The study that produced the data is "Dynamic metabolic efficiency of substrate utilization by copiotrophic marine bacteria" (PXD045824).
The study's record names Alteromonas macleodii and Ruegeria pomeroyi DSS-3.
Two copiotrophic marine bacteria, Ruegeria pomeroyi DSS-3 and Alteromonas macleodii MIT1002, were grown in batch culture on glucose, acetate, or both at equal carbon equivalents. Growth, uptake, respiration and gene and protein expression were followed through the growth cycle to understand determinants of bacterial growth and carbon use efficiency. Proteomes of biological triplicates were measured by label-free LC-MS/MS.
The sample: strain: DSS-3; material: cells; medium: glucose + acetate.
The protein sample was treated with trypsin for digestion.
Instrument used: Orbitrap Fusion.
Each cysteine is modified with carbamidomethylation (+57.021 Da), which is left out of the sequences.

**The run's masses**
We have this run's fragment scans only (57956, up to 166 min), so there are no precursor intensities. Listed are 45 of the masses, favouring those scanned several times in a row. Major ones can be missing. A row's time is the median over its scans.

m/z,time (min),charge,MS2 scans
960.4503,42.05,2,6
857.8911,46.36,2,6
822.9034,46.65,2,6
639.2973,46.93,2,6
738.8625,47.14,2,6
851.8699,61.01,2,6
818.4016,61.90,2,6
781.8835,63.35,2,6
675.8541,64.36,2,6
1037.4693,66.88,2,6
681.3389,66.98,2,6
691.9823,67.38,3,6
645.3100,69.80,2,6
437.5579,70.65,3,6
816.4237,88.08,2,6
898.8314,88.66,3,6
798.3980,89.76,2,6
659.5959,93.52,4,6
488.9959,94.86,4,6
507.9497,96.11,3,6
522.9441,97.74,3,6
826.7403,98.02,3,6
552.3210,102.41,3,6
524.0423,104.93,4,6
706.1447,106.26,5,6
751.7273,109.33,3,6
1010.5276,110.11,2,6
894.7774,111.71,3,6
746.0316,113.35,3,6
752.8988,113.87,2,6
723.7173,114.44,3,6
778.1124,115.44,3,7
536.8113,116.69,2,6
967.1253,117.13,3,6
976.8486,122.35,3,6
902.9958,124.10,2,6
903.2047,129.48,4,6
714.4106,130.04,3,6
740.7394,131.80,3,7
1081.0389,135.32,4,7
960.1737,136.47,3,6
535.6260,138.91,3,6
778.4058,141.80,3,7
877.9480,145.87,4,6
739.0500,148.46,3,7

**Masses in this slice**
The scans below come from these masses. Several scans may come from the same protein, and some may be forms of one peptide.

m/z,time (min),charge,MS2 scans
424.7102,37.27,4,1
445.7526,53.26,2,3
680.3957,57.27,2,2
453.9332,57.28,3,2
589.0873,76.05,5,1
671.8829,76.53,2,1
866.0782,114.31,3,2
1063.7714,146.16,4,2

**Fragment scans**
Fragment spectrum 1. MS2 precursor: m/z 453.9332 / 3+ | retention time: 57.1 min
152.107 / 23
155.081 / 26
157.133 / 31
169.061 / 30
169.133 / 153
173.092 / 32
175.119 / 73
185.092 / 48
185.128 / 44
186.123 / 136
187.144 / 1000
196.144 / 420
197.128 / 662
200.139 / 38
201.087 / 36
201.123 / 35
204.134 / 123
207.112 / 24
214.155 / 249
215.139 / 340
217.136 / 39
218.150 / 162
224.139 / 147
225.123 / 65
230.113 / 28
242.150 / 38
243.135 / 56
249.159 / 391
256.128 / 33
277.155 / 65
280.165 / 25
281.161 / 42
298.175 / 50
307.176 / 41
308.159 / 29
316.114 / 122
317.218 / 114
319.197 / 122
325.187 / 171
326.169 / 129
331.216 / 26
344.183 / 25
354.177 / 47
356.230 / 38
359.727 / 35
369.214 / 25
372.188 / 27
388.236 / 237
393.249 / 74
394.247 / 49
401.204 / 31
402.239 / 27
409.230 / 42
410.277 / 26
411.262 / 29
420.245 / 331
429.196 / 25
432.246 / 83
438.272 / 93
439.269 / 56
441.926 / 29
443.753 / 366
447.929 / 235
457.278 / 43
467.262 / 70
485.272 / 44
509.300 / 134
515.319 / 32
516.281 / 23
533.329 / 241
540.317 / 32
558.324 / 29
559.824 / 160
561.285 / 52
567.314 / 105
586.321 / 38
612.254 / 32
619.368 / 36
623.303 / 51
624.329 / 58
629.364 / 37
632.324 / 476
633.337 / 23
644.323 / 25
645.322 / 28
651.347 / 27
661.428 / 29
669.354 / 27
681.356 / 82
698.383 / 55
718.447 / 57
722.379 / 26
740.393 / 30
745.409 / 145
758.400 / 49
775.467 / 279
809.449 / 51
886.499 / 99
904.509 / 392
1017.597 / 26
Peak identities:
* 218.15 = y2 +AK
* 319.20 = y3 +T
* 420.25 = y4 +T
* 533.33 = y5 +I
* 661.43 = y6 +K
* 331.22 = y6++
* 718.45 = y7 +G
* 359.73 = y7++
* 775.47 = y8 +G
* 388.24 = y8++
* 904.51 = y9 +E
* 1017.60 = y10 +I
* 509.30 = y10++
* 559.82 = y11++ +T
* 242.15 = b2 +QI
* 200.14 = y2-H2O
* 201.12 = y2-NH3
* 402.24 = y4-H2O
* 515.32 = y5-H2O
* 886.50 = y9-H2O
* 443.75 = y9-H2O++
* 224.14 = b2-H2O
* 225.12 = b2-NH3
* 325.19 = b3-H2O
* 326.17 = b3-NH3
* 438.27 = b4-H2O
* 567.31 = b5-H2O
* 624.33 = b6-H2O
* 681.36 = b7-H2O
* 809.45 = b8-H2O
* 214.16 = a2
* 447.93 = parent-H2O+++
* 155.08 = internal TA-H2O
* 173.09 = internal TA
* 186.12 = internal GK
* 187.14 = internal IT-CO
* 197.13 = internal IT-H2O
* 215.14 = internal IT
* 243.14 = internal IE
* 344.18 = internal TIE
* 356.23 = internal GGKI
* 372.19 = internal EGGK
* 401.20 = internal TIEG
Proposed peptide: QITIEGGKITTAK (prob. 0.99)
Protein: Branched-chain amino acid ABC transporter, periplasmic substrate-binding protein (SPO1939, Q5LS31)

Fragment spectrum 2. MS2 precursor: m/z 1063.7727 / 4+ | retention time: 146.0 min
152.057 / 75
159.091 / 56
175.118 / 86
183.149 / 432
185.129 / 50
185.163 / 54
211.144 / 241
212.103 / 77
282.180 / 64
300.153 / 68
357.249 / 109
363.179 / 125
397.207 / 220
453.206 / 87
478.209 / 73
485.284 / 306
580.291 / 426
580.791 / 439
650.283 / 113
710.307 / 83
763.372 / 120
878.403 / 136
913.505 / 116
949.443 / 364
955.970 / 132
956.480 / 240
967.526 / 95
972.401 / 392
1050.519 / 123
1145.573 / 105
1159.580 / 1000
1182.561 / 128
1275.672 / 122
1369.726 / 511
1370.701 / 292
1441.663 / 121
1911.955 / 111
Peak identities: no ion series assigned
Proposed peptide: no confident match

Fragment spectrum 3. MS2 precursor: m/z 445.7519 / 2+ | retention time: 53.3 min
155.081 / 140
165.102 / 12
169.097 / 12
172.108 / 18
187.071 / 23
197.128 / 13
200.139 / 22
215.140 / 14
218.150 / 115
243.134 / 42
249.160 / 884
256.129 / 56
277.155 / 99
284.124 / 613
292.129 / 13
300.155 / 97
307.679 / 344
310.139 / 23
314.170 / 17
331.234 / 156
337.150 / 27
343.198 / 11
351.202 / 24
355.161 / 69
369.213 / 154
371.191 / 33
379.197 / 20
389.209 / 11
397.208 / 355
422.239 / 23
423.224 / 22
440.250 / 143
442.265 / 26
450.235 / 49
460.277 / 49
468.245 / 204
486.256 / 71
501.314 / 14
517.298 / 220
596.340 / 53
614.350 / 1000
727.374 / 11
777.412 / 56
Peak identities:
* 218.15 = y2 +AK
* 331.23 = y3 +L
* 460.28 = y4 +E
* 517.30 = y5 +G
* 614.35 = y6 +P
* 307.68 = y6++
* 777.41 = y7 +Y
* 389.21 = y7++
* 277.16 = b2 +IY
* 200.14 = y2-H2O
* 442.27 = y4-H2O
* 596.34 = y6-H2O
* 249.16 = a2
* 155.08 = internal PG
* 187.07 = internal GE
* 215.14 = internal EL-CO
* 243.13 = internal EL
* 284.12 = internal PGE
* 300.16 = internal GEL
* 314.17 = internal ELA
* 371.19 = internal GELA
* 397.21 = internal PGEL
* 468.25 = internal PGELA
Proposed peptide: IYPGELAK (prob. 0.99)
Protein: Branched-chain amino acid ABC transporter, periplasmic substrate-binding protein (SPO1939, Q5LS31)

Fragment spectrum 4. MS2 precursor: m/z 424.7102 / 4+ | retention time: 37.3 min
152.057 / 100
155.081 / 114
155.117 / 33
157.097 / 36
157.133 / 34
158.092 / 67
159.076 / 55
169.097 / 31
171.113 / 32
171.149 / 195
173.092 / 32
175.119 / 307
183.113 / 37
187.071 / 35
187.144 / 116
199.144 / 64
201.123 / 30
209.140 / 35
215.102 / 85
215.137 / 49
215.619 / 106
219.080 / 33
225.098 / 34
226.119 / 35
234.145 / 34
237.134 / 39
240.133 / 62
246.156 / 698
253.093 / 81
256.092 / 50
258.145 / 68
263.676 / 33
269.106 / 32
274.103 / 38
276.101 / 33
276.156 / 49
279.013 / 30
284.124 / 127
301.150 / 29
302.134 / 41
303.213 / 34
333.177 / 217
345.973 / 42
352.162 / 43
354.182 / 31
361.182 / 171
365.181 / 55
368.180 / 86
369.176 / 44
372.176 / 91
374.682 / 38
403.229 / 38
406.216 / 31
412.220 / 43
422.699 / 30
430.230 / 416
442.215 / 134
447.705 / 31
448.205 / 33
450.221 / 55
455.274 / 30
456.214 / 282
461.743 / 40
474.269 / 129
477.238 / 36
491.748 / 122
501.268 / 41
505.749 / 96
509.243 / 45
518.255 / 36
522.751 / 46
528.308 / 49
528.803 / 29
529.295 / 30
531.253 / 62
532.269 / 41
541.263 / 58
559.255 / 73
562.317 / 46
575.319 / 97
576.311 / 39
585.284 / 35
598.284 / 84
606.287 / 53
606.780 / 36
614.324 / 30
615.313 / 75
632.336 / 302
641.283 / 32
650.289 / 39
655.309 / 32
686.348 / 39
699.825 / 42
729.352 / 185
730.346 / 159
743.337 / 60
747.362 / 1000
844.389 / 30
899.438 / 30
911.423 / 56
Peak identities:
* 276.16 = y2 +EK
* 333.18 = y3 +G
* 430.23 = y4 +P
* 215.62 = y4++
* 501.27 = y5 +A
* 615.31 = y6 +N
* 686.35 = y7 +A
* 461.74 = y9++ +HV
* 911.42 = b7
* 456.21 = b7++
* 505.75 = b8++ +V
* 541.26 = b9++ +A
* 361.18 = b9+++
* 598.28 = b10++ +N
* 258.15 = y2-H2O
* 412.22 = y4-H2O
* 518.26 = y10-H2O++
* 447.71 = b7-NH3++
* 226.12 = internal APG
* 284.12 = internal PGE
* 352.16 = internal DHV
* 448.21 = b7-NH3++ M+1
Proposed peptide: YKDHVMHVANAPGEK (prob. 0.99)
Protein: Branched-chain amino acid ABC transporter, periplasmic substrate-binding protein (SPO1939, Q5LS31)

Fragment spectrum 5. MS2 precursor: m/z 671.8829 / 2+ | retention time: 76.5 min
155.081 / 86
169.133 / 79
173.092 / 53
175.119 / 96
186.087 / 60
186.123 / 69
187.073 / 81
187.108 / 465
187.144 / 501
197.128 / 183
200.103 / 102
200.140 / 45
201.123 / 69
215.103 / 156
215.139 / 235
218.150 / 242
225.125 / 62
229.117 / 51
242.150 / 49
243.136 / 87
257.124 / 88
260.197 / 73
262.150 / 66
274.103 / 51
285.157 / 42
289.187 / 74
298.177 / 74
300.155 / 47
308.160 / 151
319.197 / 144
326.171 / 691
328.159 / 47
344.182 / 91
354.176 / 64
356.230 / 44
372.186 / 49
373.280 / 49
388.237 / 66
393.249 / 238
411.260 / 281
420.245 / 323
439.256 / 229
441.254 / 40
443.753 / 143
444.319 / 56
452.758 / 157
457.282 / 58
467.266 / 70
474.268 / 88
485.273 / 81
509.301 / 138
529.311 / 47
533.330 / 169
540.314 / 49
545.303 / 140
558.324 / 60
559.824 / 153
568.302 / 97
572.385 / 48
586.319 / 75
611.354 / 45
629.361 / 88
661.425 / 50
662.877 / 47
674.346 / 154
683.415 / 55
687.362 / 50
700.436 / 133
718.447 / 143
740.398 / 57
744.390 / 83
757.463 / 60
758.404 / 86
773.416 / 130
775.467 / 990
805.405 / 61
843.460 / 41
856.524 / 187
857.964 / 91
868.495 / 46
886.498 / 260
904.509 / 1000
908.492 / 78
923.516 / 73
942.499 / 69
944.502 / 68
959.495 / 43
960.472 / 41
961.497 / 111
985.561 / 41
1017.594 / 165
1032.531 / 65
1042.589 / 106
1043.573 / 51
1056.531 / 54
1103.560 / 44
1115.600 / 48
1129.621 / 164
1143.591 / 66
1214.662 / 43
Against scan 1, this peptide measures about 17.03 Da lighter. The peaks in common include scan 1's y6, y7, y8, y8++, y9, y10, y10++ and y11++. Shifted by that mass: that scan's b2 to 225.13.
Peak identities:
* 218.15 = y2 +AK
* 319.20 = y3 +T
* 420.25 = y4 +T
* 533.33 = y5 +I
* 661.43 = y6 +K
* 718.45 = y7 +G
* 775.47 = y8 +G
* 388.24 = y8++
* 904.51 = y9 +E
* 452.76 = y9++
* 1017.59 = y10 +I
* 509.30 = y10++
* 559.82 = y11++ +T
* 225.13 = b2 +[-17.0265]-QI
* 326.17 = b3 +T
* 439.26 = b4 +I
* 568.30 = b5 +E
* 923.52 = b9
* 200.14 = y2-H2O
* 201.12 = y2-NH3
* 700.44 = y7-H2O
* 757.46 = y8-H2O
* 886.50 = y9-H2O
* 443.75 = y9-H2O++
* 308.16 = b3-H2O
* 197.13 = a2
* 298.18 = a3
* 411.26 = a4
* 662.88 = parent-H2O++
* 155.08 = internal TA-H2O
* 173.09 = internal TA
* 186.12 = internal GK
* 187.07 = internal EG
* 187.14 = internal IT-CO
* 215.14 = internal IT
* 243.14 = internal IE
* 300.16 = internal IEG
* 344.18 = internal TIE
* 356.23 = internal GGKI
* 372.19 = internal EGGK
Proposed peptide: [-17.0265]-QITIEGGKITTAK (prob. 0.99)
Protein: Branched-chain amino acid ABC transporter, periplasmic substrate-binding protein (SPO1939, Q5LS31)

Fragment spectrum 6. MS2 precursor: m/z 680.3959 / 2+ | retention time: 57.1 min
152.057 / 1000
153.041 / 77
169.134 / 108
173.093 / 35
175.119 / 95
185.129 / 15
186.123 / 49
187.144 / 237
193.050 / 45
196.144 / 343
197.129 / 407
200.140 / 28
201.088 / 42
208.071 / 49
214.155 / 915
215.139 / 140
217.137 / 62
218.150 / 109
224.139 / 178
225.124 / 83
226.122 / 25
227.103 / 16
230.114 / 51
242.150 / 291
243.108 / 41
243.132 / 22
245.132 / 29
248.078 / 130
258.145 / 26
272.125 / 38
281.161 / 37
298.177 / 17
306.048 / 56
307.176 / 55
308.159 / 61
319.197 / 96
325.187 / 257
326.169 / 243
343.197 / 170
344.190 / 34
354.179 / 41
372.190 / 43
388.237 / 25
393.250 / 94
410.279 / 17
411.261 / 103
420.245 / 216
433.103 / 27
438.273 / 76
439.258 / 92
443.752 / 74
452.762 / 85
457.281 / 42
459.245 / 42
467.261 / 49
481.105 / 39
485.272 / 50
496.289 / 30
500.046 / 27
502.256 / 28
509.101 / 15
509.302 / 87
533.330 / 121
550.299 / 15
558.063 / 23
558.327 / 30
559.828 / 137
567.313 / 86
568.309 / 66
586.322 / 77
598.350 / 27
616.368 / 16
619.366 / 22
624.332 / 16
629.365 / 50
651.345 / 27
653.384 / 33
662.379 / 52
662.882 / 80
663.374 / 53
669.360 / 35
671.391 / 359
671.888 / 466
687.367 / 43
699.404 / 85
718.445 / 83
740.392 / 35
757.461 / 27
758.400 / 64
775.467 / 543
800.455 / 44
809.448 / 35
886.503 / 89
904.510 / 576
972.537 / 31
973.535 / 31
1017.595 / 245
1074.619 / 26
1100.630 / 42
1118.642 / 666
Same neutral mass as scan 1, in a different charge state and at about the same time. Recurring here: scan 1's y5, y7, y8, y8++, y9, y10, y10++ and y11++.
Peak identities:
* 218.15 = y2 +AK
* 319.20 = y3 +T
* 420.25 = y4 +T
* 533.33 = y5 +I
* 718.45 = y7 +GK
* 775.47 = y8 +G
* 388.24 = y8++
* 904.51 = y9 +E
* 452.76 = y9++
* 1017.60 = y10 +I
* 509.30 = y10++
* 1118.64 = y11 +T
* 559.83 = y11++
* 616.37 = y12++ +I
* 242.15 = b2 +QI
* 343.20 = b3 +T
* 200.14 = y2-H2O
* 757.46 = y8-H2O
* 886.50 = y9-H2O
* 443.75 = y9-H2O++
* 1100.63 = y11-H2O
* 224.14 = b2-H2O
* 225.12 = b2-NH3
* 325.19 = b3-H2O
* 326.17 = b3-NH3
* 438.27 = b4-H2O
* 439.26 = b4-NH3
* 567.31 = b5-H2O
* 624.33 = b6-H2O
* 809.45 = b8-H2O
* 214.16 = a2
* 671.39 = parent-H2O++
* 671.89 = parent-NH3++
* 173.09 = internal TA
* 186.12 = internal GK
* 187.14 = internal IT-CO
* 197.13 = internal IT-H2O
* 215.14 = internal IT
* 243.13 = internal IE
* 372.19 = internal EGGK
Proposed peptide: QITIEGGKITTAK (prob. 0.99)
Protein: Branched-chain amino acid ABC transporter, periplasmic substrate-binding protein (SPO1939, Q5LS31)

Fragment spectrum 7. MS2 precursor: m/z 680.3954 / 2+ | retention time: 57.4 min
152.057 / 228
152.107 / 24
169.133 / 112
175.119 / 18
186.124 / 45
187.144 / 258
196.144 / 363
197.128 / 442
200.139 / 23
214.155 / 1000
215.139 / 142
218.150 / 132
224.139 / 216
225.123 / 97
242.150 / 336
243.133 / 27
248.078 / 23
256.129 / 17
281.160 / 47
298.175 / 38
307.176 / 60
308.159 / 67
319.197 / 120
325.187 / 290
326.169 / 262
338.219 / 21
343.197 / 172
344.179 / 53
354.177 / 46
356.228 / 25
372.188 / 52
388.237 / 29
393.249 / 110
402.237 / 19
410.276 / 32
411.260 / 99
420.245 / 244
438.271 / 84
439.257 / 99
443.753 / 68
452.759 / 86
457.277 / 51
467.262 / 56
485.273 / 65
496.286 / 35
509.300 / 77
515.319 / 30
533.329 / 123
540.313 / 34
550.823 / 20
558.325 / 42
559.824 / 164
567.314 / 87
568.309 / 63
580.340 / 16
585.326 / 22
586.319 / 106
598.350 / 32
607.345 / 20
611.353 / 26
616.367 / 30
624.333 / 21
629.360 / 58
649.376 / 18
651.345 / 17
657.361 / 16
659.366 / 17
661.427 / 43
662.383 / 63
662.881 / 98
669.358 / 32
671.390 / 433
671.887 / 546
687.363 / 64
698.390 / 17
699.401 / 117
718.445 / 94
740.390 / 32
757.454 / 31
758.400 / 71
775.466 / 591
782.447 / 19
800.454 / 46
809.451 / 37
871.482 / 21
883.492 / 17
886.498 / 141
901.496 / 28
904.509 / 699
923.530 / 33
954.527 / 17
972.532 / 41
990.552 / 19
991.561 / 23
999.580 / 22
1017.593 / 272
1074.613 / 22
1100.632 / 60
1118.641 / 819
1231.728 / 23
Same precursor as scan 6 and at about the same time. Shared peaks include that scan's y8++, y9, y9++, y10, y10++, y11, y11++ and y12++.
Peak identities:
* 218.15 = y2 +AK
* 319.20 = y3 +T
* 420.25 = y4 +T
* 533.33 = y5 +I
* 661.43 = y6 +K
* 718.45 = y7 +G
* 775.47 = y8 +G
* 388.24 = y8++
* 904.51 = y9 +E
* 452.76 = y9++
* 1017.59 = y10 +I
* 509.30 = y10++
* 1118.64 = y11 +T
* 559.82 = y11++
* 1231.73 = y12 +I
* 616.37 = y12++
* 242.15 = b2 +QI
* 343.20 = b3 +T
* 585.33 = b5 +IE
* 607.35 = b12++
* 200.14 = y2-H2O
* 402.24 = y4-H2O
* 515.32 = y5-H2O
* 757.45 = y8-H2O
* 886.50 = y9-H2O
* 443.75 = y9-H2O++
* 999.58 = y10-H2O
* 1100.63 = y11-H2O
* 550.82 = y11-H2O++
* 224.14 = b2-H2O
* 225.12 = b2-NH3
* 325.19 = b3-H2O
* 326.17 = b3-NH3
* 438.27 = b4-H2O
* 439.26 = b4-NH3
* 567.31 = b5-H2O
* 624.33 = b6-H2O
* 809.45 = b8-H2O
* 214.16 = a2
* 671.39 = parent-H2O++
* 671.89 = parent-NH3++
* 186.12 = internal GK
* 187.14 = internal IT-CO
* 197.13 = internal IT-H2O
* 215.14 = internal IT
* 243.13 = internal IE
* 344.18 = internal TIE
* 356.23 = internal GGKI
* 372.19 = internal EGGK
Proposed peptide: QITIEGGKITTAK (prob. 0.99)
Protein: Branched-chain amino acid ABC transporter, periplasmic substrate-binding protein (SPO1939, Q5LS31)

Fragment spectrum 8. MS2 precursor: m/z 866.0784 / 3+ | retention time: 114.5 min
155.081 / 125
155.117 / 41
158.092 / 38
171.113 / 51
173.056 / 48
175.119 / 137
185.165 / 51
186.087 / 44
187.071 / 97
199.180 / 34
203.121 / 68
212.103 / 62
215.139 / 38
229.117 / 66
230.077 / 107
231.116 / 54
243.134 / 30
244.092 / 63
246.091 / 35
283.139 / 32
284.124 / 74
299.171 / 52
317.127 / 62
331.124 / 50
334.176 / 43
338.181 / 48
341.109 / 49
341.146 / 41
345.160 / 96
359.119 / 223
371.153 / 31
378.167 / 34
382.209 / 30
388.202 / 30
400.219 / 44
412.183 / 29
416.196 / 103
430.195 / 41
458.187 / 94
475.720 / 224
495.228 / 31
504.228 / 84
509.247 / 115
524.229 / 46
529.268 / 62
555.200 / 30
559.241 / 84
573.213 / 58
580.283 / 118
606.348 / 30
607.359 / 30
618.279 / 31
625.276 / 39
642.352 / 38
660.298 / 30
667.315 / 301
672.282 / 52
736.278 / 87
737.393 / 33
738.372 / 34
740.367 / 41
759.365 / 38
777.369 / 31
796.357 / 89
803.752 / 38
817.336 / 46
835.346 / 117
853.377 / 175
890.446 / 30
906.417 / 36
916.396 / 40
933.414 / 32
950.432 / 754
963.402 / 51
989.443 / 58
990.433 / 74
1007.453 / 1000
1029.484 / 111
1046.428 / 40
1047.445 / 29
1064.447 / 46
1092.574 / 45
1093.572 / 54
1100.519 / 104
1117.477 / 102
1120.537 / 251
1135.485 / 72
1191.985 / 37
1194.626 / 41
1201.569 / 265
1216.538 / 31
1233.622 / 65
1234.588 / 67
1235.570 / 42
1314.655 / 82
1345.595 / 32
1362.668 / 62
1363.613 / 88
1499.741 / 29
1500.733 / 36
Peak identities:
* 175.12 = y1 +R
* 338.18 = y2 +Y
* 509.25 = y4 +GN
* 580.28 = y5 +A
* 667.32 = y6 +S
* 796.36 = y7 +E
* 853.38 = y8 +G
* 950.43 = y9 +P
* 475.72 = y9++
* 1007.45 = y10 +G
* 504.23 = y10++
* 1120.54 = y11 +I
* 1233.62 = y12 +L
* 1362.67 = y13 +E
* 173.06 = b2 +DG
* 230.08 = b3 +G
* 359.12 = b4 +E
* 458.19 = b5 +V
* 573.21 = b6 +D
* 736.28 = b7 +Y
* 835.35 = b8 +V
* 963.40 = b10 +GA
* 1064.45 = b11 +T
* 1135.49 = b12 +A
* 1363.61 = b14 +VE
* 158.09 = y1-NH3
* 933.41 = y9-NH3
* 989.44 = y10-H2O
* 990.43 = y10-NH3
* 495.23 = y10-H2O++
* 341.11 = b4-H2O
* 555.20 = b6-H2O
* 817.34 = b8-H2O
* 1117.48 = b12-H2O
* 1216.54 = b13-H2O
* 1345.60 = b14-H2O
* 331.12 = a4
* 430.20 = a5
* 155.08 = internal GP
* 171.11 = internal AV
* 187.07 = internal GE
* 212.10 = internal GPG
* 215.14 = internal EL-CO
* 229.12 = internal EV
* 243.13 = internal EL
* 244.09 = internal GGE
* 284.12 = internal PGE
* 341.15 = internal GPGE
* 371.15 = internal PGES
* 378.17 = internal VDY
Proposed peptide: DGGEVDYVGATAVELIGPGESAGNYR (prob. 0.99)
Protein: Branched-chain amino acid ABC transporter, periplasmic substrate-binding protein (SPO1939, Q5LS31)

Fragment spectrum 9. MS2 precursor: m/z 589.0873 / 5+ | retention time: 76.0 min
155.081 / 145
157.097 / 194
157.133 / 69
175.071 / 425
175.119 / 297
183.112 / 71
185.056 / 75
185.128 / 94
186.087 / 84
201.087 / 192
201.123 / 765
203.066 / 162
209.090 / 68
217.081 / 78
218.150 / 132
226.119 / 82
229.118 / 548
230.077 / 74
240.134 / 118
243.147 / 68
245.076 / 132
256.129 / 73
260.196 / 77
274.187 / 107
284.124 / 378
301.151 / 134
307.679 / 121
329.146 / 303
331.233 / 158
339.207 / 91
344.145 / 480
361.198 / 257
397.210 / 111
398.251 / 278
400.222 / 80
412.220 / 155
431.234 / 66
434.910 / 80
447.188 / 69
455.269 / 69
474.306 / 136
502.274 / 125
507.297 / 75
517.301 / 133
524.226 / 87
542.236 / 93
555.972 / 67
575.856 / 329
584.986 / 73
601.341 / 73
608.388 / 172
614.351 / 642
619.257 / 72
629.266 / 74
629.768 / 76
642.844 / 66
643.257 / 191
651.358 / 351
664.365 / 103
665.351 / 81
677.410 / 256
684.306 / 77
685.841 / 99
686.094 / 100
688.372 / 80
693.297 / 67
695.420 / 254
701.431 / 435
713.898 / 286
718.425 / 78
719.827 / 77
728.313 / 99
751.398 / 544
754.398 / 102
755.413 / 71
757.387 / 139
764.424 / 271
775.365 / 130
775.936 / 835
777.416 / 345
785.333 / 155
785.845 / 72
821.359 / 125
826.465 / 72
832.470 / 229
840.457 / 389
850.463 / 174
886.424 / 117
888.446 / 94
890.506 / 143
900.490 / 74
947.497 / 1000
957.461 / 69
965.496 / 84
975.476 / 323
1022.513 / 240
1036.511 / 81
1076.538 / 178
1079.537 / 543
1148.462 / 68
Relative to scan 3, the neutral mass is about 2050.91 Da heavier. Recurring here: scan 3's y2, y3, y5, y6, y6++ and y7.
Peak identities:
* 218.15 = y2 +AK
* 331.23 = y3 +L
* 517.30 = y5 +GE
* 614.35 = y6 +P
* 307.68 = y6++
* 777.42 = y7 +Y
* 890.51 = y8 +I
* 651.36 = y12++
* 203.07 = b2 +DS
* 1148.46 = b10
* 643.26 = b11++ +H
* 728.31 = b13++ +VA
* 785.33 = b14++ +N
* 201.12 = y2-NH3
* 642.84 = y12-NH3++
* 185.06 = b2-H2O
* 175.07 = a2
* 226.12 = internal APG
* 284.12 = internal PGE
* 397.21 = internal PGEL
* 412.22 = internal PGEK
* 447.19 = internal YPGE
Proposed peptide: DSGDYKDHVMHVANAPGEKIYPGELAK (prob. 0.90)
Protein: Branched-chain amino acid ABC transporter, periplasmic substrate-binding protein (SPO1939, Q5LS31)

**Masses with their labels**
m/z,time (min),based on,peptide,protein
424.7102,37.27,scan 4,YKDHVMHVANAPGEK,"Branched-chain amino acid ABC transporter, periplasmic substrate-binding protein (Q5LS31)"
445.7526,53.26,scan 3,IYPGELAK,"Branched-chain amino acid ABC transporter, periplasmic substrate-binding protein (Q5LS31)"
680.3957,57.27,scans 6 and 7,QITIEGGKITTAK,"Branched-chain amino acid ABC transporter, periplasmic substrate-binding protein (Q5LS31)"
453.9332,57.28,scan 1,QITIEGGKITTAK,"Branched-chain amino acid ABC transporter, periplasmic substrate-binding protein (Q5LS31)"
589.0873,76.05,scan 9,DSGDYKDHVMHVANAPGEKIYPGELAK,"Branched-chain amino acid ABC transporter, periplasmic substrate-binding protein (Q5LS31)"
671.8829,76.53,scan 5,[-17.0265]-QITIEGGKITTAK,"Branched-chain amino acid ABC transporter, periplasmic substrate-binding protein (Q5LS31)"
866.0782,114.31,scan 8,DGGEVDYVGATAVELIGPGESAGNYR,"Branched-chain amino acid ABC transporter, periplasmic substrate-binding protein (Q5LS31)"
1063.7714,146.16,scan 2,unassigned,-

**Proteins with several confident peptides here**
- Scans 1, 3, 4, 5, 6, 7, 8 and 9: 5 peptides of Branched-chain amino acid ABC transporter, periplasmic substrate-binding protein (SPO1939, Q5LS31). These scans cover residues 324-350 and 357-395 of its 397 residues.